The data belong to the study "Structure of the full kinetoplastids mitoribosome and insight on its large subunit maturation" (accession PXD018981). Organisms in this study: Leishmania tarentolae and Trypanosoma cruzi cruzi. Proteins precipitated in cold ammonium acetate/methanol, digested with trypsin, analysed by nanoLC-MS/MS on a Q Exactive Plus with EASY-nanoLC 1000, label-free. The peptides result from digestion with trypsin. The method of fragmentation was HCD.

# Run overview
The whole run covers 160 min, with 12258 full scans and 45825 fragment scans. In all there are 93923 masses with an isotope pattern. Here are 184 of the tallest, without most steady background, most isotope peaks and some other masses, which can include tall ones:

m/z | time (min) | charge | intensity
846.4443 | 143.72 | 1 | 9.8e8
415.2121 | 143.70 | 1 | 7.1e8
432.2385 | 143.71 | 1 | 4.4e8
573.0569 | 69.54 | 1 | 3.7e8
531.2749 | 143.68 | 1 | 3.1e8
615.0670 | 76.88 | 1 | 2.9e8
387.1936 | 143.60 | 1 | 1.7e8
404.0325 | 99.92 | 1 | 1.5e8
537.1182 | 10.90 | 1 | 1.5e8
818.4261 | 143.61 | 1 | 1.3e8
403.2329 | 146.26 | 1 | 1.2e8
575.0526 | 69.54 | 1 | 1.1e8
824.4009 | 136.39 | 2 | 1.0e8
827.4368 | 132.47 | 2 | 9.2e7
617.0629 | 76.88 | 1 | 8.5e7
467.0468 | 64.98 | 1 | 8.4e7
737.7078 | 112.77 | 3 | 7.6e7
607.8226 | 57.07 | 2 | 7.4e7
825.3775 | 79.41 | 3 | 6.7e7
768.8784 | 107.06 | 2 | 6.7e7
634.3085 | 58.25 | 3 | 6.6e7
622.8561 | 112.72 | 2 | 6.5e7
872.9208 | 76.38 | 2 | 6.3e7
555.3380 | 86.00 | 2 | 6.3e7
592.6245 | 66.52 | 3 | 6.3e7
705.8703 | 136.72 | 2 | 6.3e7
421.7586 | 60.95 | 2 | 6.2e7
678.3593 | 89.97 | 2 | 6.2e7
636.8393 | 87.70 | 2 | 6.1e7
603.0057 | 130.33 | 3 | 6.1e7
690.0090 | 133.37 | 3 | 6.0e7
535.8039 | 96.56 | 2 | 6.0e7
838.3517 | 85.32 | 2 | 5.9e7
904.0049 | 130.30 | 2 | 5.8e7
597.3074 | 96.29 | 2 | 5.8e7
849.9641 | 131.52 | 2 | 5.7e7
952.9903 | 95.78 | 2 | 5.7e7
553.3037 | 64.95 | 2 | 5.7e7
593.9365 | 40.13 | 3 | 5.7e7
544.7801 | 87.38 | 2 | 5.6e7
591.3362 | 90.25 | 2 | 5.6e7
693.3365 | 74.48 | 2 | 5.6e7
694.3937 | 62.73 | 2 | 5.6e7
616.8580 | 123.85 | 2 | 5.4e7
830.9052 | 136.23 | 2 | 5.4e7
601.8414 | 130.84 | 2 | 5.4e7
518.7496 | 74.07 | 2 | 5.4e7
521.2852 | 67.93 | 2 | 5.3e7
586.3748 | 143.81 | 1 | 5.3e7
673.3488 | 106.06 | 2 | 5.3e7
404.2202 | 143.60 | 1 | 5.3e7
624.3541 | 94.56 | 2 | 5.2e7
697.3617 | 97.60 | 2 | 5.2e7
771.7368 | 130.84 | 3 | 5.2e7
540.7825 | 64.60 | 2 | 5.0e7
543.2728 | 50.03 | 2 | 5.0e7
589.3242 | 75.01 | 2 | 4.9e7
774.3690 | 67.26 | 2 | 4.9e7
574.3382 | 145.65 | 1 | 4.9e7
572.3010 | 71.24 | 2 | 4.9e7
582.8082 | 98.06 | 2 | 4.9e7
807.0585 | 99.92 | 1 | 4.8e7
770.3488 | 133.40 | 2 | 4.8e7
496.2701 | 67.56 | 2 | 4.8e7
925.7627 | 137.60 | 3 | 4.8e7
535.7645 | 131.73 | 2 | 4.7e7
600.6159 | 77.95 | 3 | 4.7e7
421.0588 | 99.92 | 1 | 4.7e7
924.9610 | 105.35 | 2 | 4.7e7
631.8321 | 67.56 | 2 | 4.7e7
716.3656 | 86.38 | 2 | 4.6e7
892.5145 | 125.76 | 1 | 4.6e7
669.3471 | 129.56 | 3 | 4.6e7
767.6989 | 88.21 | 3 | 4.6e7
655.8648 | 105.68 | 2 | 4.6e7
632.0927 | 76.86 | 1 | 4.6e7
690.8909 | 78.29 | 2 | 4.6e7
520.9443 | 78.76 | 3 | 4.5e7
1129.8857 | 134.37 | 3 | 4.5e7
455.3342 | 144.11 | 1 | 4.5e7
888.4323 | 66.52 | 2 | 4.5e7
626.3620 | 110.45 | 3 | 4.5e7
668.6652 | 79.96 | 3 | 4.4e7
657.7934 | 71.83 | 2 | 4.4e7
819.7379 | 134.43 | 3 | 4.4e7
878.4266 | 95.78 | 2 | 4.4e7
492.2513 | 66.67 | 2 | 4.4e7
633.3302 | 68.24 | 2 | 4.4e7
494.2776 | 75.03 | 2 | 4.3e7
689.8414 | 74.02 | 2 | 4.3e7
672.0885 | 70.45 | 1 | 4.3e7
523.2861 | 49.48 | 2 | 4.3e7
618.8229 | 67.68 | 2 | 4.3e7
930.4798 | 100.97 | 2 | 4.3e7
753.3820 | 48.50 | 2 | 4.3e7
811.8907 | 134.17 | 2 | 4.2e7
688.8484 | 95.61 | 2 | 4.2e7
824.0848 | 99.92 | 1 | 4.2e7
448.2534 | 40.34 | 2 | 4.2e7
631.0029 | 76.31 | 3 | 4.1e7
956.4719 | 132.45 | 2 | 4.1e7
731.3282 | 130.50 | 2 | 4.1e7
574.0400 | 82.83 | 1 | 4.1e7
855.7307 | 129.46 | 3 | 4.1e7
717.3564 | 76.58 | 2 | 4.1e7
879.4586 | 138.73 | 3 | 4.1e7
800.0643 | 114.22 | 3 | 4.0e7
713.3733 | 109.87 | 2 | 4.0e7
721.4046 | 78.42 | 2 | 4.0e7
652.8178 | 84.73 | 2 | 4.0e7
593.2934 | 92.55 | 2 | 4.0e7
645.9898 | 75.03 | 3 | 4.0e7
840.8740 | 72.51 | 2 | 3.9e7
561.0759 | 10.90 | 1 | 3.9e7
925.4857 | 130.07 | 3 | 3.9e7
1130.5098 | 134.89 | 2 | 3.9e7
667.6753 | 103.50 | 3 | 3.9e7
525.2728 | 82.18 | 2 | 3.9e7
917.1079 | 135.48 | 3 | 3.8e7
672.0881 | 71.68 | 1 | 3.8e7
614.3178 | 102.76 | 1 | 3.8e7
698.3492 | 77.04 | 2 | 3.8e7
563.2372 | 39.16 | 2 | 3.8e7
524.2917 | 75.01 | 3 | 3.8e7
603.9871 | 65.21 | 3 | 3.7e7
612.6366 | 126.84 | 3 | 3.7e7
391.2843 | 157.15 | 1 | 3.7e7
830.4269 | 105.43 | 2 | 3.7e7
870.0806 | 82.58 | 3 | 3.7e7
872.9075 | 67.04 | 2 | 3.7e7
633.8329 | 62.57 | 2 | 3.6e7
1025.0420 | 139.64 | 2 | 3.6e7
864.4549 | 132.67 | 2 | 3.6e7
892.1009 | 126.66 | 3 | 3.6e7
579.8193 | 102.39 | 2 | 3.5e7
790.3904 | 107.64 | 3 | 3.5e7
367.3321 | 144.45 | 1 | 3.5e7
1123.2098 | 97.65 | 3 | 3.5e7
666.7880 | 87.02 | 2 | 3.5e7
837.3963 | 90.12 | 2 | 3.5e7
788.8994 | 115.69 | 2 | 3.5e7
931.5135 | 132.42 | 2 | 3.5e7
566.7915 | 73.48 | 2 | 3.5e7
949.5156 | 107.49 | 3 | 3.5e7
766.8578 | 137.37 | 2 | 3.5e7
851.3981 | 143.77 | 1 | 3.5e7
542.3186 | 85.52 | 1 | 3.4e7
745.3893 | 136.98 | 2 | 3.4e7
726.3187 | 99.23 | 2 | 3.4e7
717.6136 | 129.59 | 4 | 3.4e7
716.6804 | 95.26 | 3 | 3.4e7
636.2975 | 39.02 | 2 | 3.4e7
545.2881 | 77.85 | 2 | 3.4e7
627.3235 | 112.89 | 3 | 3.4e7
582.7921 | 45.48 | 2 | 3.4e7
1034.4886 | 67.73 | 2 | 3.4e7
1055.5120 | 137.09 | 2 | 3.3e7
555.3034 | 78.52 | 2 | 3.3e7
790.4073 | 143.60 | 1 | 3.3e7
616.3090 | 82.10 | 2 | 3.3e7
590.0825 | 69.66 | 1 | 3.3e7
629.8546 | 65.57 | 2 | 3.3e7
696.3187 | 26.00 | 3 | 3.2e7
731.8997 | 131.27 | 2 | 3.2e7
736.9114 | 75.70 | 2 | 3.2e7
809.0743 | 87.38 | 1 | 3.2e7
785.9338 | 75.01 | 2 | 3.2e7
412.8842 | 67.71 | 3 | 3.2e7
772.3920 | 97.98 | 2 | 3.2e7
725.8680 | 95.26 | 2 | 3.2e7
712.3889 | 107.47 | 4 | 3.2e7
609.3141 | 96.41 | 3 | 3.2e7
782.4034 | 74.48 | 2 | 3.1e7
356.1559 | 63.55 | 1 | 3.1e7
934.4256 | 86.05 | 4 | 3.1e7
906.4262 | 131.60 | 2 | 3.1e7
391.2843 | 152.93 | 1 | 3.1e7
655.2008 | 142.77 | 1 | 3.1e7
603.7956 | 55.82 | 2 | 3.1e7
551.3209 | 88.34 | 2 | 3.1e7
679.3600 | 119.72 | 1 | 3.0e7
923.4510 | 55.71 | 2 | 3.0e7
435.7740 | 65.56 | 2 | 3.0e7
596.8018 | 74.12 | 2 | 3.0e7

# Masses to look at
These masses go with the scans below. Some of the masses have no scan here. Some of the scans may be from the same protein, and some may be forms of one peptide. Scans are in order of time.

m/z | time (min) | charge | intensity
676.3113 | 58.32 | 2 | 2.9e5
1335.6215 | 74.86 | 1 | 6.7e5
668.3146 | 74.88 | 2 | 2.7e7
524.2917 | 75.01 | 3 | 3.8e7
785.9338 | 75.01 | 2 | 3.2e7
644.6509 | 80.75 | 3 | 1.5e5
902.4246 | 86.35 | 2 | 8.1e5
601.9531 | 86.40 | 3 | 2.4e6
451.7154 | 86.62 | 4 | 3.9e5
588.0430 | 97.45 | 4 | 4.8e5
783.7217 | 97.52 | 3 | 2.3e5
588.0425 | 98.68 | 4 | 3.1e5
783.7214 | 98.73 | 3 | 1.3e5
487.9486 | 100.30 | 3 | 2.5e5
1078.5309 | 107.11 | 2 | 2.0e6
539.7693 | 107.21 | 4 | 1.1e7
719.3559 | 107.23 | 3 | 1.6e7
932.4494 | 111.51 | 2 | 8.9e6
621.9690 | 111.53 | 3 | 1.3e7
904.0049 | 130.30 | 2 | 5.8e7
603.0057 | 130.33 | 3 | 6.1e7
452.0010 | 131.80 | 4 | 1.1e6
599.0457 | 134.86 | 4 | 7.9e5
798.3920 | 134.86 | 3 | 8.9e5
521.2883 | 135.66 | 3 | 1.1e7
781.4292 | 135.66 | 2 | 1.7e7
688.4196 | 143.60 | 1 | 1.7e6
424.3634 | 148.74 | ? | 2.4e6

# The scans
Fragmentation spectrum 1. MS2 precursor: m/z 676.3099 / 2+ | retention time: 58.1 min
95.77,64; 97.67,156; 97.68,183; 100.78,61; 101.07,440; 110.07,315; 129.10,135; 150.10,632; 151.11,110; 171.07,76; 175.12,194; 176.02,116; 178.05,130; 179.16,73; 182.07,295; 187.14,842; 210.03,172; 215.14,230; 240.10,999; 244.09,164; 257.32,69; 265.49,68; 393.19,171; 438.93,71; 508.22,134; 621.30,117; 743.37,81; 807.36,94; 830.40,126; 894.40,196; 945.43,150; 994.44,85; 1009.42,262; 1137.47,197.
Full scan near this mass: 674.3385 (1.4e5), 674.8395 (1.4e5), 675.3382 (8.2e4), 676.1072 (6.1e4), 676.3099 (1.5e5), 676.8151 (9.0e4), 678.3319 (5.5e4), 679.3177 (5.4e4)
Rank 1: TLQDSGELDM[Oxidation]AR - very high
Source protein: Uncharacterized protein (LtaPh_2409100, A0A640KI98)
Ion assignments:
- 175.12: y1+
- 393.19: y3+
- 508.22: y4+
- 621.30: y5+
- 807.36: y7+
- 894.40: y8+
- 1009.42: y9+
- 1137.47: y10+
- 215.14: b2+
- 830.40: y8-CH4SO+
- 187.14: a2+
- 101.07: imm Q

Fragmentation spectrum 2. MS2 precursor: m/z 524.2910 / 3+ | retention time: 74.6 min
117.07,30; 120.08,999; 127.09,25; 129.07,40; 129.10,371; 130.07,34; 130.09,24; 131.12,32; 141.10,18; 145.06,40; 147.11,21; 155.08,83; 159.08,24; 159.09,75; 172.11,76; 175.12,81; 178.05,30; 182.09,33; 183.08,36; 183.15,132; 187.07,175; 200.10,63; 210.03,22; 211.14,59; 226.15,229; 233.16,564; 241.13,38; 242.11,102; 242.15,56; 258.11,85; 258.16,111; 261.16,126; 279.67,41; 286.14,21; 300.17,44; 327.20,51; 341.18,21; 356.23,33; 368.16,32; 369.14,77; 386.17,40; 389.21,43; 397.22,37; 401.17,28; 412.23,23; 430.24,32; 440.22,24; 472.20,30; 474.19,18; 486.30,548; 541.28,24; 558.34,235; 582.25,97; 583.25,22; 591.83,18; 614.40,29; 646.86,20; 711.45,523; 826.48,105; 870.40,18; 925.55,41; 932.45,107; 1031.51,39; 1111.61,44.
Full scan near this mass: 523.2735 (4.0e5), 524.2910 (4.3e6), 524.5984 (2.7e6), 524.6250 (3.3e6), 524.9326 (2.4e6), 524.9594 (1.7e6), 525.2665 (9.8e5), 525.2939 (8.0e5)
Rank 1: FLQAGEVDPKPITR - very high
Source protein: Uncharacterized protein (LtaPh_2409100, A0A640KI98)
Ion assignments:
- 175.12: y1+
- 486.30: y4+
- 614.40: y5+
- 711.45: y6+
- 356.23: y6++
- 826.48: y7+
- 925.55: y8+
- 1111.61: y10+
- 591.83: y11++
- 261.16: b2+
- 389.21: b3+
- 258.16: y2-H2O+
- 646.86: y12-H2O++
- 233.16: a2+
- 129.07: int. AG
- 159.08: int. GE-CO
- 172.11: int. QA-CO
- 183.15: int. PI-CO
- 187.07: int. GE
- 200.10: int. QA
- 211.14: int. PI
- 226.15: int. PK
- 242.15: int. LQ
- 258.11: int. AGE
- 286.14: int. GEV
- 341.18: int. DPK
- 386.17: int. QAGE
- 401.17: int. GEVD
- 120.08: imm F
Another precursor seems to contribute: SGPLWVGSDDPRASK [z=3] - b2+ 145.06, y1+ 147.11, b3+ 242.11, b5+ 541.28, y5+ 558.34, y9+ 932.45, y10+ 1031.51

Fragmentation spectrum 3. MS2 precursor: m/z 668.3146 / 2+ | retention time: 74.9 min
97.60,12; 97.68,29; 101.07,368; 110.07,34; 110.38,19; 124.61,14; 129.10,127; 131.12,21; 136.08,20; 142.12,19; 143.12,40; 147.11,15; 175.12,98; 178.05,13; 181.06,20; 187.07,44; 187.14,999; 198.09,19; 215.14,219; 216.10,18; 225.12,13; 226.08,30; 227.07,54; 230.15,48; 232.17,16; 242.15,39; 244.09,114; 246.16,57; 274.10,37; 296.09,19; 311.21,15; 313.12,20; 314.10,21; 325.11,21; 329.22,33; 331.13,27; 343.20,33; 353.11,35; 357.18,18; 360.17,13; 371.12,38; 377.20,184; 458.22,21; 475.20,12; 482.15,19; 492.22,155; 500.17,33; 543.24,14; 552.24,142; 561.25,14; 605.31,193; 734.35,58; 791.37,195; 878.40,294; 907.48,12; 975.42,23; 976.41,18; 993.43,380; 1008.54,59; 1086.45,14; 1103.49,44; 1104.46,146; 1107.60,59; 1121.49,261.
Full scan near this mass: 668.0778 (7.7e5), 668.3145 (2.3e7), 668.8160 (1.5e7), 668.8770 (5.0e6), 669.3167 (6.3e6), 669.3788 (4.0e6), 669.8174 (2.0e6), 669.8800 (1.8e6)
Compared with scan 1, the neutral mass is about 15.99 Da lighter. The peaks in common include scan 1's b2+ and y1+. Moved by the same mass: that scan's y3+ to 377.20, y4+ to 492.22, y5+ to 605.31, y7+ to 791.37, y8+ to 878.40.
Rank 1: TLQDSGELDMAR - very high
Source protein: Uncharacterized protein (LtaPh_2409100, A0A640KI98)
Ion assignments:
- 175.12: y1+
- 246.16: y2+
- 377.20: y3+
- 492.22: y4+
- 605.31: y5+
- 734.35: y6+
- 791.37: y7+
- 878.40: y8+
- 993.43: y9+
- 1121.49: y10+
- 561.25: y10++
- 215.14: b2+
- 343.20: b3+
- 458.22: b4+
- 360.17: y3-NH3+
- 475.20: y4-NH3+
- 975.42: y9-H2O+
- 976.41: y9-NH3+
- 1103.49: y10-H2O+
- 1104.46: y10-NH3+
- 552.24: y10-H2O++
- 187.14: a2+
- 187.07: int. GE
- 216.10: int. QD-CO
- 242.15: int. LQ
- 244.09: int. QD
- 274.10: int. SGE
- 313.12: int. QDS-H2O
- 331.13: int. QDS
- 357.18: int. LQD
- 101.07: imm Q

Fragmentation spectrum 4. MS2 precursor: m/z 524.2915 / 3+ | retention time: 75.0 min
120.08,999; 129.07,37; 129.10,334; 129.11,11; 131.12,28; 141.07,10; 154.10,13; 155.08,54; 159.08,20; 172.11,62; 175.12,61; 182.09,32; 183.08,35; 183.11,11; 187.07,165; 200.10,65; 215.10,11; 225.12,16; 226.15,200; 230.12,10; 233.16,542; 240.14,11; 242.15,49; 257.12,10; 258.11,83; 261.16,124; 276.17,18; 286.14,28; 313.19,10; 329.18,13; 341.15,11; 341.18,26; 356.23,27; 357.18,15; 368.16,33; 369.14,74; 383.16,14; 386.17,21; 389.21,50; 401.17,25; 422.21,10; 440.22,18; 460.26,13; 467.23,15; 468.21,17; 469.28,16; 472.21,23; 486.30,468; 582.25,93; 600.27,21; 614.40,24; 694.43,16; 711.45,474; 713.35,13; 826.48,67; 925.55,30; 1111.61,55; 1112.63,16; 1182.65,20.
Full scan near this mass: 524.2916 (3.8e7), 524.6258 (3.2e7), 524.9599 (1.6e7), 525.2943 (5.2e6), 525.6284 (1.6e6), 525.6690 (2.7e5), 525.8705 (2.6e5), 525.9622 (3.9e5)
Same precursor as scan 2 and at about the same time. Shared peaks include scan 2's y1+, y4+, y5+, y6+, y6++, y7+, y8+ and y10+.
Rank 1: FLQAGEVDPKPITR - very high
Source protein: Uncharacterized protein (LtaPh_2409100, A0A640KI98)
Ion assignments:
- 175.12: y1+
- 276.17: y2+
- 486.30: y4+
- 614.40: y5+
- 711.45: y6+
- 356.23: y6++
- 826.48: y7+
- 925.55: y8+
- 1111.61: y10+
- 1182.65: y11+
- 261.16: b2+
- 460.26: b4+
- 469.28: y4-NH3+
- 694.43: y6-NH3+
- 233.16: a2+
- 129.07: int. AG
- 159.08: int. GE-CO
- 172.11: int. QA-CO
- 187.07: int. GE
- 200.10: int. QA
- 215.10: int. VD
- 226.15: int. PK
- 242.15: int. LQ
- 257.12: int. QAG
- 258.11: int. AGE
- 286.14: int. GEV
- 313.19: int. LQA
- 341.18: int. DPK
- 357.18: int. AGEV
- 386.17: int. QAGE
- 401.17: int. GEVD
- 120.08: imm F
- 129.11: imm R

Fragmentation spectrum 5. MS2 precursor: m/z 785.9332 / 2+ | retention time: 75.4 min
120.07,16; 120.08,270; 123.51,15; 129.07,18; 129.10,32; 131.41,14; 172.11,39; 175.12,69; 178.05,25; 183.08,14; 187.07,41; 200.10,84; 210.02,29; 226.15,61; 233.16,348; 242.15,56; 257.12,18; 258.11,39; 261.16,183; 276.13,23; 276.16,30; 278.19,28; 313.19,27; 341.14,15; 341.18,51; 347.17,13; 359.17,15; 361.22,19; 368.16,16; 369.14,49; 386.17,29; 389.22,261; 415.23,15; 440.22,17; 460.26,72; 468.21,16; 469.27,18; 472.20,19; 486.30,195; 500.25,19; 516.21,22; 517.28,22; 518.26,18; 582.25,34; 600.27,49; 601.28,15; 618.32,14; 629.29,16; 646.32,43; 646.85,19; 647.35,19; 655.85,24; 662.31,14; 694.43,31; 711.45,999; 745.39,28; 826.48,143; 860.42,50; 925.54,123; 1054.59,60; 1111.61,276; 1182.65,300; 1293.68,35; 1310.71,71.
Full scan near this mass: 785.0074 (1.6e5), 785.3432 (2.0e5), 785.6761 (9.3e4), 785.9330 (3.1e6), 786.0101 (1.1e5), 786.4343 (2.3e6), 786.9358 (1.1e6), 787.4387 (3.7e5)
The same neutral mass as scan 2, in a different charge state. Recurring here: that scan's b2+, b3+, y1+, y4+, y6+, y7+, y8+ and y10+.
Rank 1: FLQAGEVDPKPITR - very high
Source protein: Uncharacterized protein (LtaPh_2409100, A0A640KI98)
Ion assignments:
- 175.12: y1+
- 276.16: y2+
- 486.30: y4+
- 711.45: y6+
- 826.48: y7+
- 925.54: y8+
- 1054.59: y9+
- 1111.61: y10+
- 1182.65: y11+
- 1310.71: y12+
- 655.85: y12++
- 261.16: b2+
- 389.22: b3+
- 460.26: b4+
- 517.28: b5+
- 646.32: b6+
- 745.39: b7+
- 860.42: b8+
- 469.27: y4-NH3+
- 694.43: y6-NH3+
- 1293.68: y12-NH3+
- 646.85: y12-H2O++
- 647.35: y12-NH3++
- 500.25: b5-NH3+
- 629.29: b6-NH3+
- 233.16: a2+
- 361.22: a3+
- 618.32: a6+
- 129.07: int. AG
- 172.11: int. QA-CO
- 187.07: int. GE
- 200.10: int. QA
- 226.15: int. PK
- 242.15: int. LQ
- 257.12: int. QAG
- 258.11: int. AGE
- 313.19: int. LQA
- 341.18: int. DPK
- 386.17: int. QAGE
- 120.08: imm F

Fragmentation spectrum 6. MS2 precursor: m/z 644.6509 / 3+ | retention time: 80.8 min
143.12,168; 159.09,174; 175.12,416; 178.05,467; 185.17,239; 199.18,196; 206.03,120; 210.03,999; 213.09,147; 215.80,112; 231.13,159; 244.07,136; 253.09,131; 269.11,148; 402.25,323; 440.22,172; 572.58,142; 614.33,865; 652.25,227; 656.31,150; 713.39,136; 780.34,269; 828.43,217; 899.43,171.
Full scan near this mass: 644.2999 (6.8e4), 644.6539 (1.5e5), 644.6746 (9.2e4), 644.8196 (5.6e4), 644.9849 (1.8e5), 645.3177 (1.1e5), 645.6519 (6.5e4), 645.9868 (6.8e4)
Rank 1: KHFDHDPNLDVPDLNR - high
Source protein: Uncharacterized protein (LtaPh_2409100, A0A640KI98)
Ion assignments:
- 175.12: y1+
- 402.25: y3+
- 614.33: y5+
- 713.39: y6+
- 828.43: y7+
- 780.34: b6+
- 440.22: int. DPNL

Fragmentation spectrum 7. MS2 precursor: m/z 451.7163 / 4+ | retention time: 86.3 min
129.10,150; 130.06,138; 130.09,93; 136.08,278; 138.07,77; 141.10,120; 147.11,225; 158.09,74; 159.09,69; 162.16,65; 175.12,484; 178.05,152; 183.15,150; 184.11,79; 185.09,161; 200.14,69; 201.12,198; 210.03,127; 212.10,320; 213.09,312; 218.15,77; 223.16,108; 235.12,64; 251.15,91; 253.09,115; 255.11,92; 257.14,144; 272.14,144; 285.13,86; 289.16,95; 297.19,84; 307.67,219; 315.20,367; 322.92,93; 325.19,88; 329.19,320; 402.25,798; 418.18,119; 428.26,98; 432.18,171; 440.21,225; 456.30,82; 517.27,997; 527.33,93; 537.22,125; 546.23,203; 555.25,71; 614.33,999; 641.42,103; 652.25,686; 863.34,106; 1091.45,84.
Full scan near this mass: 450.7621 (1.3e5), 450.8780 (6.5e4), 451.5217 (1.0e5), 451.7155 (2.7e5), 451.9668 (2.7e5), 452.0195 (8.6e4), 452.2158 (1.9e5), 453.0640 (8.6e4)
Against scan 6, the neutral mass is about 128.09 Da lighter. The peaks in common include that scan's y1+, y3+ and y5+. Shifted by that mass: that scan's b6+ to 652.25 (b5+ here).
Rank 1: HFDHDPNLDVPDLNR - very high
Source protein: Uncharacterized protein (LtaPh_2409100, A0A640KI98)
Ion assignments:
- 175.12: y1+
- 289.16: y2+
- 402.25: y3+
- 517.27: y4+
- 614.33: y5+
- 307.67: y5++
- 285.13: b2+
- 537.22: b4+
- 652.25: b5+
- 863.34: b7+
- 432.18: b7++
- 1091.45: b9+
- 546.23: b9++
- 158.09: y1-NH3+
- 272.14: y2-NH3+
- 257.14: a2+
- 184.11: int. PN-CO
- 185.09: int. DP-CO
- 212.10: int. PN
- 213.09: int. DP
- 253.09: int. DH
- 325.19: int. PNL
- 440.21: int. DPNL

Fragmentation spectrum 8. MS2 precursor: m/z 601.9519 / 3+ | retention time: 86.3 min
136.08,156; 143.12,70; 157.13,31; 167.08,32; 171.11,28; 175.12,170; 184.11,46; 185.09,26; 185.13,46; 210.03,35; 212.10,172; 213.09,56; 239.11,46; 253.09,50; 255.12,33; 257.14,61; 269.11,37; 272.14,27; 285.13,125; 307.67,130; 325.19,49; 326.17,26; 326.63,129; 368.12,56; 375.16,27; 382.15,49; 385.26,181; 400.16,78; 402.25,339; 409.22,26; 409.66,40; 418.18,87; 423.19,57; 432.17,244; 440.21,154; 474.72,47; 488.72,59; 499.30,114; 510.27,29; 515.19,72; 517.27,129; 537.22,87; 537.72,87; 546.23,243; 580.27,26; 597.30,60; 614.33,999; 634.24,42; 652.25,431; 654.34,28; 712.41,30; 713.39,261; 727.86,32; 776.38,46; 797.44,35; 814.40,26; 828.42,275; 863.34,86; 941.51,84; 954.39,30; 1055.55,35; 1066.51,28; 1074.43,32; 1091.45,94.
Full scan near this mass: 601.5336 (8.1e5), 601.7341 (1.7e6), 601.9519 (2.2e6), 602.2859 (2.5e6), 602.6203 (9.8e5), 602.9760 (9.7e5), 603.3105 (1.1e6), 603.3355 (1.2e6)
The same neutral mass as scan 7, at another charge and at about the same time. Recurring here: scan 7's b7++, b9+, b9++, y1+, y3+, y4+, y5+ and y5++.
Rank 1: HFDHDPNLDVPDLNR - very high
Source protein: Uncharacterized protein (LtaPh_2409100, A0A640KI98)
Ion assignments:
- 175.12: y1+
- 402.25: y3+
- 517.27: y4+
- 614.33: y5+
- 307.67: y5++
- 713.39: y6+
- 828.42: y7+
- 941.51: y8+
- 1055.55: y9+
- 285.13: b2+
- 400.16: b3+
- 537.22: b4+
- 269.11: b4++
- 652.25: b5+
- 326.63: b5++
- 375.16: b6++
- 863.34: b7+
- 432.17: b7++
- 488.72: b8++
- 1091.45: b9+
- 546.23: b9++
- 272.14: y2-NH3+
- 597.30: y5-NH3+
- 382.15: b3-H2O+
- 634.24: b5-H2O+
- 1074.43: b9-NH3+
- 537.72: b9-NH3++
- 257.14: a2+
- 184.11: int. PN-CO
- 185.09: int. DP-CO
- 212.10: int. PN
- 213.09: int. DP
- 253.09: int. DH
- 325.19: int. PNL
- 368.12: int. DHD
- 440.21: int. DPNL
- 515.19: int. FDHD
Another precursor seems to contribute: AVTHHPVVQRPVRDPPQTLYNVNPIR [z=5] - b2+ 171.11, y3+ 385.26, b4+ 409.22, y4+ 499.30, y6+ 712.41

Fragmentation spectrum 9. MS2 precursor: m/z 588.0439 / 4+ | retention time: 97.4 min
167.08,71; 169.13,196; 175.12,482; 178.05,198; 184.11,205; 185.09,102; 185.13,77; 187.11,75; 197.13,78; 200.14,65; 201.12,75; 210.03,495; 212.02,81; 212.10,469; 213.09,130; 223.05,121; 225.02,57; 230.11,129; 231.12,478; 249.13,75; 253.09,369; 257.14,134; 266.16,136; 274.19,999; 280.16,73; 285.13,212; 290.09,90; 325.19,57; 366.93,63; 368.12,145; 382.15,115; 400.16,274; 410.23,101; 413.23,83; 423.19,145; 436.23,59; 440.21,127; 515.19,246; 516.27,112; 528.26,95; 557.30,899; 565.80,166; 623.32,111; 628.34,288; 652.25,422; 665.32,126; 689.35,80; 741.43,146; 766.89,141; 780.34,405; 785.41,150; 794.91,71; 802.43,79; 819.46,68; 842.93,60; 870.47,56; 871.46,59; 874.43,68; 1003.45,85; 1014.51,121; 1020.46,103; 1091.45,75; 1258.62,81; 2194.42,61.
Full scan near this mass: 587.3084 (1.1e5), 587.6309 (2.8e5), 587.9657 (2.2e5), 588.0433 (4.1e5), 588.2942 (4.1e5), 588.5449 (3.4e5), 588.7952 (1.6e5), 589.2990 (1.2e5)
Against scan 6, this peptide measures about 417.22 Da heavier. The peaks in common include scan 6's b6+ and y1+. Shifted by that mass: that scan's y3+ to 819.46 (y6+ here).
Rank 1: KHFDHDPNLDVPDLNRFNR - very high
Source protein: Uncharacterized protein (LtaPh_2409100, A0A640KI98)
Ion assignments:
- 175.12: y1+
- 436.23: y3+
- 819.46: y6+
- 410.23: y6++
- 516.27: y8++
- 565.80: y9++
- 623.32: y10++
- 785.41: y13++
- 842.93: y14++
- 266.16: b2+
- 413.23: b3+
- 528.26: b4+
- 665.32: b5+
- 780.34: b6+
- 440.21: b11+++
- 689.35: y5-NH3+
- 802.43: y6-NH3+
- 1014.51: y8-NH3+
- 249.13: b2-NH3+
- 325.19: int. PNL
- 368.12: int. DHD
- 400.16: int. HFD
- 515.19: int. FDHD

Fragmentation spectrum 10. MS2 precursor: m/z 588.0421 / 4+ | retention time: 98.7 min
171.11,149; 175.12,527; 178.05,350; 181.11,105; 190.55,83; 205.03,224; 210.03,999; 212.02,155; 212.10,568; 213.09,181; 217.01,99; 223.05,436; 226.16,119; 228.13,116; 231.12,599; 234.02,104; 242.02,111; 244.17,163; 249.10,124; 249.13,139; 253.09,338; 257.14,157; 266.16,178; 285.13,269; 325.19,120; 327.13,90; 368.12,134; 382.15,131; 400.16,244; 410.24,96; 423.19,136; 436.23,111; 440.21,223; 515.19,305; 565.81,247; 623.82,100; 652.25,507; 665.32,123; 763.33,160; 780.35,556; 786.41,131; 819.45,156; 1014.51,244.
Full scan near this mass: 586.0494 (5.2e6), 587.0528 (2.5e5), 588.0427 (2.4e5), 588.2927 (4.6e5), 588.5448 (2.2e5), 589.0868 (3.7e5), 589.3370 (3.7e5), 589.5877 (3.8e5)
The same precursor as scan 9. Shared peaks include scan 9's b5+, b6+, b11+++, y1+, y3+, y6+, y6++ and y9++.
Rank 1: KHFDHDPNLDVPDLNRFNR - high
Source protein: Uncharacterized protein (LtaPh_2409100, A0A640KI98)
Ion assignments:
- 175.12: y1+
- 436.23: y3+
- 819.45: y6+
- 410.24: y6++
- 565.81: y9++
- 266.16: b2+
- 665.32: b5+
- 780.35: b6+
- 440.21: b11+++
- 1014.51: y8-NH3+
- 249.13: b2-NH3+
- 325.19: int. PNL
- 368.12: int. DHD
- 400.16: int. HFD
- 515.19: int. FDHD

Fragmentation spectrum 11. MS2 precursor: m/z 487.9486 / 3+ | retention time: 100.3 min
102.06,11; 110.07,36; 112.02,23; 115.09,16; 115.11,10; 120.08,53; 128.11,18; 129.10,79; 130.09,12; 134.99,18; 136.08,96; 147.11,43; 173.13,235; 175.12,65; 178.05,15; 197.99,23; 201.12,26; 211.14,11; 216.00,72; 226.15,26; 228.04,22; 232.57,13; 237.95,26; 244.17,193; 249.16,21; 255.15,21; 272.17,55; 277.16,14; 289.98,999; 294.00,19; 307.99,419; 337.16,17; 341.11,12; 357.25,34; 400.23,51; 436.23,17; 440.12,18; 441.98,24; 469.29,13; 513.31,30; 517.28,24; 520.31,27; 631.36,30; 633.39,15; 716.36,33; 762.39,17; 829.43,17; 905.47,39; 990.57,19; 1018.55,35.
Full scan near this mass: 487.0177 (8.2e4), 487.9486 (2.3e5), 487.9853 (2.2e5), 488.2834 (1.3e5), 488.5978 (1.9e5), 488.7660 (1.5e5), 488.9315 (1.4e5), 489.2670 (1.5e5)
Rank 1: SLTREELLYLPK - very high
Source protein: Uncharacterized protein (LtaPh_2409100, A0A640KI98)
Ion assignments:
- 147.11: y1+
- 244.17: y2+
- 357.25: y3+
- 520.31: y4+
- 631.36: y10++
- 201.12: b2+
- 716.36: b6+
- 829.43: b7+
- 129.10: y1-H2O+
- 130.09: y1-NH3+
- 226.15: y2-H2O+
- 173.13: a2+
- 102.06: imm E
- 136.08: imm Y

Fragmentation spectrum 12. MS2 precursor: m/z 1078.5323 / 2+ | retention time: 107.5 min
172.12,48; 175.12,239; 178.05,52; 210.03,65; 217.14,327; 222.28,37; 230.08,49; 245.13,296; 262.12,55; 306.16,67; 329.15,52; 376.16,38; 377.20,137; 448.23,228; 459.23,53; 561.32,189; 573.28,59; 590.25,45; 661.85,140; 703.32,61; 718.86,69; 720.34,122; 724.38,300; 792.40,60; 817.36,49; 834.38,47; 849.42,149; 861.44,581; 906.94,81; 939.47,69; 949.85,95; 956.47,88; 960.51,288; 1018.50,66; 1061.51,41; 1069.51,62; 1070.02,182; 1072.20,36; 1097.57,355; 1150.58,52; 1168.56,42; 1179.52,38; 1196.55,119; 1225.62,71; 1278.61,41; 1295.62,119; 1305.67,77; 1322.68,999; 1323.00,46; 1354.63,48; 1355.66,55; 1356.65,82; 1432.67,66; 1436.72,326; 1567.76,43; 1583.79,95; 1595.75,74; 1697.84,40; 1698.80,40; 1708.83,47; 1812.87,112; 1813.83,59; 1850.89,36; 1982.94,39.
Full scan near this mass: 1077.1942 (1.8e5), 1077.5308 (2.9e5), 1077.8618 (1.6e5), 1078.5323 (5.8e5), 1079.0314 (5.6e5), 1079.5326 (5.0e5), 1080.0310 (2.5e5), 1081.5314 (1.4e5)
Rank 1: MIVDNFNPQHVHYIAAMR - very high
Source protein: Uncharacterized protein (LtaPh_2409100, A0A640KI98)
Ion assignments:
- 175.12: y1+
- 306.16: y2+
- 377.20: y3+
- 448.23: y4+
- 561.32: y5+
- 724.38: y6+
- 861.44: y7+
- 960.51: y8+
- 1097.57: y9+
- 1225.62: y10+
- 1322.68: y11+
- 661.85: y11++
- 1436.72: y12+
- 718.86: y12++
- 1583.79: y13+
- 792.40: y13++
- 1697.84: y14+
- 849.42: y14++
- 1812.87: y15+
- 906.94: y15++
- 956.47: y16++
- 245.13: b2+
- 459.23: b4+
- 573.28: b5+
- 720.34: b6+
- 834.38: b7+
- 1196.55: b10+
- 1295.62: b11+
- 1432.67: b12+
- 1595.75: b13+
- 1708.83: b14+
- 1850.89: b16+
- 1305.67: y11-NH3+
- 703.32: b6-NH3+
- 817.36: b7-NH3+
- 1179.52: b10-NH3+
- 1278.61: b11-NH3+
- 217.14: a2+
- 1168.56: a10+
- 1070.02: precursor-NH3++
- 230.08: int. DN
- 262.12: int. NF
- 329.15: int. VDN
- 376.16: int. NFN

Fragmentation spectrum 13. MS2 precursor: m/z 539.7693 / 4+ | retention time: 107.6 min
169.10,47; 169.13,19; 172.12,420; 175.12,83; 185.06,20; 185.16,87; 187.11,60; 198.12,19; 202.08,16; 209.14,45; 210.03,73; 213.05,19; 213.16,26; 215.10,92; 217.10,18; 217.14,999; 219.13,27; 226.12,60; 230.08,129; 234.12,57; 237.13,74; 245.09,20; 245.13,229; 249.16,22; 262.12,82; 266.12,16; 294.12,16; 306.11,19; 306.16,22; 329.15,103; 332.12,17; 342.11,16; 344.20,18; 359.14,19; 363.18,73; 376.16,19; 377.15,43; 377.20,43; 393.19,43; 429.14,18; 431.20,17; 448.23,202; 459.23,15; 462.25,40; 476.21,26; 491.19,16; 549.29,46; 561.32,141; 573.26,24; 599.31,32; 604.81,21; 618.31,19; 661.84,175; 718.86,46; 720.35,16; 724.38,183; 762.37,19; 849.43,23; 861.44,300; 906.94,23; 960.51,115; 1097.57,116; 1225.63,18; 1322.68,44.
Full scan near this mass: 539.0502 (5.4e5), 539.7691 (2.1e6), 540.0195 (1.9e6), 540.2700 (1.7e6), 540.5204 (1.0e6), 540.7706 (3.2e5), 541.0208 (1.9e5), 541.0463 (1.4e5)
Same neutral mass as scan 12, in a different charge state and at about the same time. Shared peaks include scan 12's y8+, y9+, y10+, y11+, y11++, y12++, y14++ and y15++.
Rank 1: MIVDNFNPQHVHYIAAMR - very high
Source protein: Uncharacterized protein (LtaPh_2409100, A0A640KI98)
Ion assignments:
- 175.12: y1+
- 306.16: y2+
- 377.20: y3+
- 448.23: y4+
- 561.32: y5+
- 724.38: y6+
- 861.44: y7+
- 960.51: y8+
- 1097.57: y9+
- 549.29: y9++
- 1225.63: y10+
- 1322.68: y11+
- 661.84: y11++
- 718.86: y12++
- 849.43: y14++
- 906.94: y15++
- 245.13: b2+
- 344.20: b3+
- 459.23: b4+
- 573.26: b5+
- 604.81: y10-NH3++
- 217.14: a2+
- 185.16: int. IV-CO
- 187.11: int. VD-CO
- 198.12: int. PQ-CO
- 202.08: int. DN-CO
- 209.14: int. HV-CO
- 213.16: int. IV
- 215.10: int. VD
- 226.12: int. PQ
- 230.08: int. DN
- 234.12: int. NF-CO
- 237.13: int. HV
- 262.12: int. NF
- 266.12: int. QH
- 329.15: int. VDN
- 363.18: int. PQH
- 376.16: int. NFN
- 377.15: int. DNF
- 462.25: int. PQHV
- 476.21: int. VDNF
- 491.19: int. DNFN
- 599.31: int. PQHVH
- 762.37: int. PQHVHY

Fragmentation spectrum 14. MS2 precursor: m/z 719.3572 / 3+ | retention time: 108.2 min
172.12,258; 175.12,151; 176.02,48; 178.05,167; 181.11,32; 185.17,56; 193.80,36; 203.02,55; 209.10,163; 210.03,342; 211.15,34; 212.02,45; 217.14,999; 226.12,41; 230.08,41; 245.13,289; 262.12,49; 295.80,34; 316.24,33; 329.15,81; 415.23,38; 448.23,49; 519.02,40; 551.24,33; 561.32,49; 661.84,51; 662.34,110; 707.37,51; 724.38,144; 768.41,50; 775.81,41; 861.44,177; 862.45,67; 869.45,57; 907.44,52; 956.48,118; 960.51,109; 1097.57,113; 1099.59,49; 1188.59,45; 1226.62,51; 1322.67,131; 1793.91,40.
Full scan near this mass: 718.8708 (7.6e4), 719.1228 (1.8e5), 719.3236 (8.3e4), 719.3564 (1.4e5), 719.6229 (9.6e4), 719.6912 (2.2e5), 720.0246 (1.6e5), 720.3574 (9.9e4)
The same neutral mass as scan 12, at another charge. Recurring here: scan 12's y5+, y6+, y7+, y8+, y9+, y11+, y11++ and y16++.
Rank 1: MIVDNFNPQHVHYIAAMR - very high
Source protein: Uncharacterized protein (LtaPh_2409100, A0A640KI98)
Ion assignments:
- 175.12: y1+
- 448.23: y4+
- 561.32: y5+
- 724.38: y6+
- 861.44: y7+
- 960.51: y8+
- 1097.57: y9+
- 1322.67: y11+
- 661.84: y11++
- 956.48: y16++
- 245.13: b2+
- 217.14: a2+
- 226.12: int. PQ
- 230.08: int. DN
- 262.12: int. NF
- 329.15: int. VDN

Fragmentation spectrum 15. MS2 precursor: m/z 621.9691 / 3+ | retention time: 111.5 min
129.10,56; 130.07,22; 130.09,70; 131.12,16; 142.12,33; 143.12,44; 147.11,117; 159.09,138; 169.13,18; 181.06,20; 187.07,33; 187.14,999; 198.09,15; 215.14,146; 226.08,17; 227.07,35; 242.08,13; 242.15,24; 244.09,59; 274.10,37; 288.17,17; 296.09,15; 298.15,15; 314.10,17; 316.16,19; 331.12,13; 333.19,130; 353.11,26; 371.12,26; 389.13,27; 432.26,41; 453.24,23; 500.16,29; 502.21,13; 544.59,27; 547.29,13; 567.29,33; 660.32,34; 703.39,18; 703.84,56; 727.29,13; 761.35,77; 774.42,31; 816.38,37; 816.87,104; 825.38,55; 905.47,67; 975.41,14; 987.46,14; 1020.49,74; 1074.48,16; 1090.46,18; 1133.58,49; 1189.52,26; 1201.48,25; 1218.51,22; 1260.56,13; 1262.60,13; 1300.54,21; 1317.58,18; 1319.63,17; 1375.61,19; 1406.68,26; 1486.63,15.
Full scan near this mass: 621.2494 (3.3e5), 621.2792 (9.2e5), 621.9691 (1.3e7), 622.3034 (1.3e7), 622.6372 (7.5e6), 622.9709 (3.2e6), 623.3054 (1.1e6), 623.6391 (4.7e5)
Relative to scan 3, the neutral mass is about 528.27 Da heavier. Shared peaks include scan 3's b2+. Moved by the same mass: that scan's y1+ to 703.39 (y5+ here), y2+ to 774.42 (y6+ here), y3+ to 905.47 (y7+ here), y4+ to 1020.49 (y8+ here), y5+ to 1133.58 (y9+ here).
Rank 1: TLQDSGELDMARDVWK - very high
Source protein: Uncharacterized protein (LtaPh_2409100, A0A640KI98)
Ion assignments:
- 147.11: y1+
- 333.19: y2+
- 432.26: y3+
- 547.29: y4+
- 703.39: y5+
- 774.42: y6+
- 905.47: y7+
- 453.24: y7++
- 1020.49: y8+
- 1133.58: y9+
- 567.29: y9++
- 660.32: y11++
- 1406.68: y12+
- 703.84: y12++
- 761.35: y13++
- 825.38: y14++
- 215.14: b2+
- 129.10: y1-H2O+
- 130.09: y1-NH3+
- 316.16: y2-NH3+
- 816.38: y14-H2O++
- 816.87: y14-NH3++
- 187.14: a2+
- 187.07: int. GE
- 242.15: int. LQ
- 244.09: int. QD
- 274.10: int. SGE
- 331.12: int. QDS
- 389.13: int. DSGE
- 159.09: imm W

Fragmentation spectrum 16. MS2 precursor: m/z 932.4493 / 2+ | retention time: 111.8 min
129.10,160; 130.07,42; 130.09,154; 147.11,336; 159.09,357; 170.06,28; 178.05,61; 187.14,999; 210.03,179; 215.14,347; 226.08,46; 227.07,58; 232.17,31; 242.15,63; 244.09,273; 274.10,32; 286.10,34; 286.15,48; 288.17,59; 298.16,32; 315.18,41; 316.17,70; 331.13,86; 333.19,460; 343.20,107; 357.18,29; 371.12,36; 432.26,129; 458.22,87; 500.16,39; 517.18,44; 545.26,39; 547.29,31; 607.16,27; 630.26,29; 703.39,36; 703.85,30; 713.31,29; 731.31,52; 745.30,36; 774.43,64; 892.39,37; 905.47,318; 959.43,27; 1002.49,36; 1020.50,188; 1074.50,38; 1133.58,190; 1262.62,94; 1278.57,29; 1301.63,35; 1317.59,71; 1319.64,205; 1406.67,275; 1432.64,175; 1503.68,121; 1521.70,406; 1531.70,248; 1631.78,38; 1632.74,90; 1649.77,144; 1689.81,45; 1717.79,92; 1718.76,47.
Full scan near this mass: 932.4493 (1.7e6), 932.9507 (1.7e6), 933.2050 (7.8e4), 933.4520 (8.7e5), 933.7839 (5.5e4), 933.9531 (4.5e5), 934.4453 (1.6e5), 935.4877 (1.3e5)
The same neutral mass as scan 15, at another charge and at about the same time. Shared peaks include scan 15's y4+, y5+, y6+, y7+, y8+, y9+, y12+ and y12++.
Rank 1: TLQDSGELDMARDVWK - very high
Source protein: Uncharacterized protein (LtaPh_2409100, A0A640KI98)
Ion assignments:
- 147.11: y1+
- 333.19: y2+
- 432.26: y3+
- 547.29: y4+
- 703.39: y5+
- 774.43: y6+
- 905.47: y7+
- 1020.50: y8+
- 1133.58: y9+
- 1262.62: y10+
- 1319.64: y11+
- 1406.67: y12+
- 703.85: y12++
- 1521.70: y13+
- 1649.77: y14+
- 215.14: b2+
- 343.20: b3+
- 458.22: b4+
- 545.26: b5+
- 731.31: b7+
- 959.43: b9+
- 1432.64: b13+
- 1531.70: b14+
- 1717.79: b15+
- 129.10: y1-H2O+
- 130.09: y1-NH3+
- 315.18: y2-H2O+
- 316.17: y2-NH3+
- 1002.49: y8-H2O+
- 1301.63: y11-H2O+
- 1503.68: y13-H2O+
- 1632.74: y14-NH3+
- 713.31: b7-H2O+
- 187.14: a2+
- 242.15: int. LQ
- 244.09: int. QD
- 274.10: int. SGE
- 286.15: int. VW
- 331.13: int. QDS
- 357.18: int. LQD
- 159.09: imm W

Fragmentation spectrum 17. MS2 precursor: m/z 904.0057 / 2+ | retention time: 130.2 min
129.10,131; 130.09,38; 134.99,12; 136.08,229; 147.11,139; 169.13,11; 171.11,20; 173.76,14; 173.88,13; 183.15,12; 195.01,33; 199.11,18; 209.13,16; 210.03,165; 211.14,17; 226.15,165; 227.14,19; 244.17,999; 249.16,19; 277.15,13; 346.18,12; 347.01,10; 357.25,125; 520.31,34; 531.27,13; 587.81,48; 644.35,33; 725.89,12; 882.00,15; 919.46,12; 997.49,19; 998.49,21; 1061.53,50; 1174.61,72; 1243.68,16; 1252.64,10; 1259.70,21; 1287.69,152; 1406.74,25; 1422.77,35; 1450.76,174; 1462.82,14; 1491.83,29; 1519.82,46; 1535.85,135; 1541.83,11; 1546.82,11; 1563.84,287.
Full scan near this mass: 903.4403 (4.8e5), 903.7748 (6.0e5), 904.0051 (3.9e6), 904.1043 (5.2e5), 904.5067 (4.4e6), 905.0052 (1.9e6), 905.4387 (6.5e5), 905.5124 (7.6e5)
Against scan 11, the neutral mass is about 345.17 Da heavier. Recurring here: scan 11's y1+, y2+, y3+ and y4+. Shifted by that mass: scan 11's b6+ to 1061.53 (b9+ here), b7+ to 1174.61 (b10+ here).
Rank 1: TPFSLTREELLYLPK - very high
Source protein: Uncharacterized protein (LtaPh_2409100, A0A640KI98)
Ion assignments:
- 147.11: y1+
- 244.17: y2+
- 357.25: y3+
- 520.31: y4+
- 199.11: b2+
- 346.18: b3+
- 1061.53: b9+
- 531.27: b9++
- 1174.61: b10+
- 587.81: b10++
- 1287.69: b11+
- 644.35: b11++
- 1450.76: b12+
- 725.89: b12++
- 1563.84: b13+
- 129.10: y1-H2O+
- 130.09: y1-NH3+
- 226.15: y2-H2O+
- 227.14: y2-NH3+
- 1546.82: b13-NH3+
- 171.11: a2+
- 1259.70: a11+
- 1422.77: a12+
- 1535.85: a13+
- 183.15: int. LP-CO
- 211.14: int. LP
- 249.16: int. LY-CO
- 277.15: int. LY
- 136.08: imm Y

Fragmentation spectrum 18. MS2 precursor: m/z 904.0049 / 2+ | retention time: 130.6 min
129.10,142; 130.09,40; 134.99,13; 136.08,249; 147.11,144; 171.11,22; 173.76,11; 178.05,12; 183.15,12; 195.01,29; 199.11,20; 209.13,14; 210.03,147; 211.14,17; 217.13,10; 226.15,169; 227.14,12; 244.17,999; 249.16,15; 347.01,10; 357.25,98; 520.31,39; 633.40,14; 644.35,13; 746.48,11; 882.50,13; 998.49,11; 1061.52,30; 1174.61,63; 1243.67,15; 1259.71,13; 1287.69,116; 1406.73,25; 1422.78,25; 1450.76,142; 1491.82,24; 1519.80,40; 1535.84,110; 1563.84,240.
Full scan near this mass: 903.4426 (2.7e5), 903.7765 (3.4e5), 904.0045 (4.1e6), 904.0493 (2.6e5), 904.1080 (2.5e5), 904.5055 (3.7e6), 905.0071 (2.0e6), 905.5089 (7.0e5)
Same precursor as scan 17 and at about the same time. Recurring here: scan 17's b11+, b11++, b12+, b13+, y1+, y2+, y3+ and y4+.
Rank 1: TPFSLTREELLYLPK - very high
Source protein: Uncharacterized protein (LtaPh_2409100, A0A640KI98)
Ion assignments:
- 147.11: y1+
- 244.17: y2+
- 357.25: y3+
- 520.31: y4+
- 633.40: y5+
- 746.48: y6+
- 199.11: b2+
- 1061.52: b9+
- 1174.61: b10+
- 1287.69: b11+
- 644.35: b11++
- 1450.76: b12+
- 1563.84: b13+
- 129.10: y1-H2O+
- 130.09: y1-NH3+
- 226.15: y2-H2O+
- 227.14: y2-NH3+
- 171.11: a2+
- 1259.71: a11+
- 1535.84: a13+
- 183.15: int. LP-CO
- 211.14: int. LP
- 136.08: imm Y

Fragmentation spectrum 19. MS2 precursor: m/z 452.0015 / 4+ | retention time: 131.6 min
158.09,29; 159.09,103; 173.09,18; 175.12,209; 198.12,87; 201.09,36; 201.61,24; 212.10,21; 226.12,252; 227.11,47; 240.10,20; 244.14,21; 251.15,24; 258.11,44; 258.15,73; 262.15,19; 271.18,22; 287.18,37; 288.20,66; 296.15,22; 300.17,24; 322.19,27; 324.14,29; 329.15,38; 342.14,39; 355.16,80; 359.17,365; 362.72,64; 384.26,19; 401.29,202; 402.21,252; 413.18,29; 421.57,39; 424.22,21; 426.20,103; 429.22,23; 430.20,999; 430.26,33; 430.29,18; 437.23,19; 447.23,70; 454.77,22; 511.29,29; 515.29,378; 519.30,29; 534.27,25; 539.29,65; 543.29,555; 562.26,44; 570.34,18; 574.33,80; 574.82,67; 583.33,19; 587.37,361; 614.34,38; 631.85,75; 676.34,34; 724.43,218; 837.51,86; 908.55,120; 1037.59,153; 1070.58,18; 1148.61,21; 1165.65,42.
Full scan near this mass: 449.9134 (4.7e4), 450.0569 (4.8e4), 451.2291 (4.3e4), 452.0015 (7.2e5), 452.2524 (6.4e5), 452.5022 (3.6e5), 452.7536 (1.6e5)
Rank 1: SRDAIPQEALHWLLR - very high
Source protein: Uncharacterized protein (LtaPh_2409100, A0A640KI98)
Ion assignments:
- 175.12: y1+
- 288.20: y2+
- 401.29: y3+
- 587.37: y4+
- 724.43: y5+
- 362.72: y5++
- 837.51: y6+
- 908.55: y7+
- 454.77: y7++
- 1037.59: y8+
- 519.30: y8++
- 1165.65: y9+
- 583.33: y9++
- 631.85: y10++
- 421.57: y10+++
- 244.14: b2+
- 359.17: b3+
- 430.20: b4+
- 543.29: b5+
- 158.09: y1-NH3+
- 271.18: y2-NH3+
- 384.26: y3-NH3+
- 570.34: y4-NH3+
- 574.33: y9-H2O++
- 574.82: y9-NH3++
- 227.11: b2-NH3+
- 342.14: b3-NH3+
- 413.18: b4-NH3+
- 402.21: a4+
- 515.29: a5+
- 173.09: int. EA-CO
- 198.12: int. PQ-CO
- 201.09: int. EA
- 226.12: int. PQ
- 240.10: int. QE-H2O
- 251.15: int. LH
- 258.11: int. QE
- 296.15: int. HW-CO
- 300.17: int. WL
- 322.19: int. ALH
- 324.14: int. HW
- 329.15: int. QEA
- 355.16: int. PQE
- 426.20: int. PQEA
- 437.23: int. LHW
- 539.29: int. PQEAL
- 676.34: int. PQEALH
- 159.09: imm W

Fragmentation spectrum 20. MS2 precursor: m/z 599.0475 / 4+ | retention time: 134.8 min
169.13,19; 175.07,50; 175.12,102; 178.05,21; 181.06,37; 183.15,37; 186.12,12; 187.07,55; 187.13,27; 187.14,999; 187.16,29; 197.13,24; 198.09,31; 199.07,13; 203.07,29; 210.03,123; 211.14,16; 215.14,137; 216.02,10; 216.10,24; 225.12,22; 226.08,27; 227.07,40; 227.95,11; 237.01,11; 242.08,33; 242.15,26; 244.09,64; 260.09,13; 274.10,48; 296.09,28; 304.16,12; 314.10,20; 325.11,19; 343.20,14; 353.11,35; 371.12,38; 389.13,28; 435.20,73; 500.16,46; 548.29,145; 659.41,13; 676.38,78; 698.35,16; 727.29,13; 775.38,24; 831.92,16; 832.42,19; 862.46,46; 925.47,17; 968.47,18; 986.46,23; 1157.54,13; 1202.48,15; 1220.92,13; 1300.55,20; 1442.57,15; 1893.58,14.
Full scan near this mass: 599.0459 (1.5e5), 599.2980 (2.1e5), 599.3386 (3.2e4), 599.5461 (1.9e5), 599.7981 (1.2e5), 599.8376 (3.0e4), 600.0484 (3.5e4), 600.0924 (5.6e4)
Against scan 15, this peptide measures about 529.28 Da heavier. Shared peaks include scan 15's b2+. Moved by the same mass, divided by the ion's charge: scan 15's y1+ to 676.38 (y5+ here), y2+ to 862.46 (y6+ here), y9++ to 831.92 (y13++ here), y12++ to 968.47 (y16++ here).
Rank 1: TLQDSGELDMARDVWKIMER - very high
Source protein: Uncharacterized protein (LtaPh_2409100, A0A640KI98)
Ion assignments:
- 175.12: y1+
- 304.16: y2+
- 435.20: y3+
- 548.29: y4+
- 676.38: y5+
- 862.46: y6+
- 775.38: y12++
- 831.92: y13++
- 968.47: y16++
- 215.14: b2+
- 343.20: b3+
- 197.13: b2-H2O+
- 187.14: a2+
- 175.07: int. DS-CO
- 187.07: int. GE
- 203.07: int. DS
- 216.10: int. QD-CO
- 242.08: int. DSG-H2O
- 242.15: int. LQ
- 244.09: int. QD
- 260.09: int. DSG
- 274.10: int. SGE
- 389.13: int. DSGE
- 832.42: y13++ iso1

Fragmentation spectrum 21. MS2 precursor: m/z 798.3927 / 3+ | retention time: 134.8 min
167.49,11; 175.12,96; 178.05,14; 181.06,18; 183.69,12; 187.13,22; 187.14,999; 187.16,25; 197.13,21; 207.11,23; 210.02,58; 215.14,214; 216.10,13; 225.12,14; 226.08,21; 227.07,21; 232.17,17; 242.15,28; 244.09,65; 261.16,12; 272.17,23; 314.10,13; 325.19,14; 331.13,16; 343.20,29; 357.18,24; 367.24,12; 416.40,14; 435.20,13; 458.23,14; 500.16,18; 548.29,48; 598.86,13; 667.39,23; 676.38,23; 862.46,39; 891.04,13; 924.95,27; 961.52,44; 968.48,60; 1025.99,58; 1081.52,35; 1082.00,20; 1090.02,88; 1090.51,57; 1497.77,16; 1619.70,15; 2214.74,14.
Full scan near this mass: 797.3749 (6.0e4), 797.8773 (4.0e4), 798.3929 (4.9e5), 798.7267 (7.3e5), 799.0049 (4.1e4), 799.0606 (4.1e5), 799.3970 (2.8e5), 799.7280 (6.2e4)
The same neutral mass as scan 20, at another charge and at about the same time. The peaks in common include that scan's b2+, b3+, y1+, y3+, y4+, y5+, y6+ and y16++.
Rank 1: TLQDSGELDMARDVWKIMER - very high
Source protein: Uncharacterized protein (LtaPh_2409100, A0A640KI98)
Ion assignments:
- 175.12: y1+
- 435.20: y3+
- 548.29: y4+
- 676.38: y5+
- 862.46: y6+
- 961.52: y7+
- 924.95: y15++
- 968.48: y16++
- 1025.99: y17++
- 1090.02: y18++
- 215.14: b2+
- 343.20: b3+
- 458.23: b4+
- 197.13: b2-H2O+
- 325.19: b3-H2O+
- 187.14: a2+
- 216.10: int. QD-CO
- 242.15: int. LQ
- 244.09: int. QD
- 331.13: int. QDS
- 357.18: int. LQD

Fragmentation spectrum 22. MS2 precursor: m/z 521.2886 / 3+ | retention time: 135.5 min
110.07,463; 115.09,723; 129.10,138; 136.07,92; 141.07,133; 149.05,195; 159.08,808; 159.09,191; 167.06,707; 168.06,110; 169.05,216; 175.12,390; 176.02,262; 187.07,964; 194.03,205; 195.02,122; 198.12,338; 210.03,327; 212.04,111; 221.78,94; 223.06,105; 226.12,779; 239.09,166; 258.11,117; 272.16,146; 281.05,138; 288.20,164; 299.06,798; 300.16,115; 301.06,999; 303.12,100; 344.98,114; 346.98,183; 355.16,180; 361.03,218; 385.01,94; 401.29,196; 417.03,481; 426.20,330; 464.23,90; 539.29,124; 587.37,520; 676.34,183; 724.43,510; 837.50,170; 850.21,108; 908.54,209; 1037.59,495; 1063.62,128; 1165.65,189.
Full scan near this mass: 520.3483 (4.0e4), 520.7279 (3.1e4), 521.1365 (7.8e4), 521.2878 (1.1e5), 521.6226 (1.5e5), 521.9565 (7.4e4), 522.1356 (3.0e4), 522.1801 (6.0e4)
Against scan 19, this peptide measures about 243.13 Da lighter. Shared peaks include scan 19's y2+, y3+, y4+, y5+, y6+, y7+, y8+ and y9+. Moved by the same mass: scan 19's b4+ to 187.07 (b2+ here), b5+ to 300.16 (b3+ here).
Rank 1: DAIPQEALHWLLR - very high
Source protein: Uncharacterized protein (LtaPh_2409100, A0A640KI98)
Ion assignments:
- 175.12: y1+
- 288.20: y2+
- 401.29: y3+
- 587.37: y4+
- 724.43: y5+
- 837.50: y6+
- 908.54: y7+
- 1037.59: y8+
- 1165.65: y9+
- 187.07: b2+
- 300.16: b3+
- 159.08: a2+
- 272.16: a3+
- 355.16: int. PQE
- 426.20: int. PQEA
- 539.29: int. PQEAL
- 676.34: int. PQEALH
- 110.07: imm H
- 159.09: imm W

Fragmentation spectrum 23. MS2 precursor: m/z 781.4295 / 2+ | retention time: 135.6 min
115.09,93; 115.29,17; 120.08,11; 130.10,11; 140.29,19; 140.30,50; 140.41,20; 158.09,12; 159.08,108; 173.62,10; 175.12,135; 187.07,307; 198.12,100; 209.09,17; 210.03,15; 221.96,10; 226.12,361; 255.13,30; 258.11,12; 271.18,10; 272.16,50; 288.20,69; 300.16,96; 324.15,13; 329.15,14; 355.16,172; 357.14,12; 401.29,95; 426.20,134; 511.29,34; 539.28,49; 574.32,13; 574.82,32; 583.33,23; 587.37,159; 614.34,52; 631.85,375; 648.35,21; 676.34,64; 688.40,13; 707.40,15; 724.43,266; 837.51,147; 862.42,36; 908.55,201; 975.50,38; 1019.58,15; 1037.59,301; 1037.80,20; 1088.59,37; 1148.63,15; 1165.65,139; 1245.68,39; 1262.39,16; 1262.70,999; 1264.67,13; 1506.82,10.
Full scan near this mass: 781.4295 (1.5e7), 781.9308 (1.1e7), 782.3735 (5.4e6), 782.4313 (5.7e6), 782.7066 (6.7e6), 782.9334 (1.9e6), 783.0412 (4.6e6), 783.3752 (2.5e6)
Same neutral mass as scan 22, in a different charge state and at about the same time. The peaks in common include scan 22's y2+, y3+, y4+, y5+, y6+, y7+, y8+ and y9+.
Rank 1: DAIPQEALHWLLR - very high
Source protein: Uncharacterized protein (LtaPh_2409100, A0A640KI98)
Ion assignments:
- 175.12: y1+
- 288.20: y2+
- 401.29: y3+
- 587.37: y4+
- 724.43: y5+
- 837.51: y6+
- 908.55: y7+
- 1037.59: y8+
- 1165.65: y9+
- 583.33: y9++
- 1262.70: y10+
- 631.85: y10++
- 688.40: y11++
- 187.07: b2+
- 300.16: b3+
- 158.09: y1-NH3+
- 271.18: y2-NH3+
- 707.40: y5-NH3+
- 1019.58: y8-H2O+
- 1148.63: y9-NH3+
- 574.32: y9-H2O++
- 574.82: y9-NH3++
- 1245.68: y10-NH3+
- 159.08: a2+
- 272.16: a3+
- 198.12: int. PQ-CO
- 226.12: int. PQ
- 258.11: int. QE
- 324.15: int. HW
- 329.15: int. QEA
- 355.16: int. PQE
- 426.20: int. PQEA
- 539.28: int. PQEAL
- 676.34: int. PQEALH

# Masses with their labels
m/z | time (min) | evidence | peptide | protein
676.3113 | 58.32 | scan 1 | TLQDSGELDM[Oxidation]AR | Uncharacterized protein (A0A640KI98)
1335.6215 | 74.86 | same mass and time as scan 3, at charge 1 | TLQDSGELDMAR | Uncharacterized protein (A0A640KI98)
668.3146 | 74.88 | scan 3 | TLQDSGELDMAR | Uncharacterized protein (A0A640KI98)
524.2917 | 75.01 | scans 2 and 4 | FLQAGEVDPKPITR | Uncharacterized protein (A0A640KI98)
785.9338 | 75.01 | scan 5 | FLQAGEVDPKPITR | Uncharacterized protein (A0A640KI98)
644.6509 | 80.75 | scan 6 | KHFDHDPNLDVPDLNR | Uncharacterized protein (A0A640KI98)
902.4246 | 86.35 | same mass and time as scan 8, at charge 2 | HFDHDPNLDVPDLNR | Uncharacterized protein (A0A640KI98)
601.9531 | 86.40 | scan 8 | HFDHDPNLDVPDLNR | Uncharacterized protein (A0A640KI98)
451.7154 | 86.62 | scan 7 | HFDHDPNLDVPDLNR | Uncharacterized protein (A0A640KI98)
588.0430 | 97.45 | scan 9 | KHFDHDPNLDVPDLNRFNR | Uncharacterized protein (A0A640KI98)
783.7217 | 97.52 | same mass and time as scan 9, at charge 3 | KHFDHDPNLDVPDLNRFNR | Uncharacterized protein (A0A640KI98)
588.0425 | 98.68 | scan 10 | KHFDHDPNLDVPDLNRFNR | Uncharacterized protein (A0A640KI98)
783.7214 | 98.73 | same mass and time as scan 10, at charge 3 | KHFDHDPNLDVPDLNRFNR | Uncharacterized protein (A0A640KI98)
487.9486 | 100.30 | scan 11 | SLTREELLYLPK | Uncharacterized protein (A0A640KI98)
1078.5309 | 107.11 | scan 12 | MIVDNFNPQHVHYIAAMR | Uncharacterized protein (A0A640KI98)
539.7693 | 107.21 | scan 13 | MIVDNFNPQHVHYIAAMR | Uncharacterized protein (A0A640KI98)
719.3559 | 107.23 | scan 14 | MIVDNFNPQHVHYIAAMR | Uncharacterized protein (A0A640KI98)
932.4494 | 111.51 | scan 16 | TLQDSGELDMARDVWK | Uncharacterized protein (A0A640KI98)
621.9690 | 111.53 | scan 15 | TLQDSGELDMARDVWK | Uncharacterized protein (A0A640KI98)
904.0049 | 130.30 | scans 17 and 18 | TPFSLTREELLYLPK | Uncharacterized protein (A0A640KI98)
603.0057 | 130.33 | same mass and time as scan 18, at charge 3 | TPFSLTREELLYLPK | Uncharacterized protein (A0A640KI98)
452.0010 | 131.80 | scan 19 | SRDAIPQEALHWLLR | Uncharacterized protein (A0A640KI98)
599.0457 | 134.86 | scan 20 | TLQDSGELDMARDVWKIMER | Uncharacterized protein (A0A640KI98)
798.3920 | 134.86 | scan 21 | TLQDSGELDMARDVWKIMER | Uncharacterized protein (A0A640KI98)
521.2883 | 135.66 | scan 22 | DAIPQEALHWLLR | Uncharacterized protein (A0A640KI98)
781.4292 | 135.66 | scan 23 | DAIPQEALHWLLR | Uncharacterized protein (A0A640KI98)
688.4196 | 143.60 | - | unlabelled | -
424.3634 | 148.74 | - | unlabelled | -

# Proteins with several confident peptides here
- Scans 1, 2, 3, 4, 5, 6, 7, 8, 9, 10, 11, 12, 13, 14, 15, 16, 17, 18, 19, 20, 21, 22 and 23: 12 peptides of Uncharacterized protein (LtaPh_2409100, A0A640KI98). These scans cover residues 150-202, 241-269 and 272-290 of its 811 residues.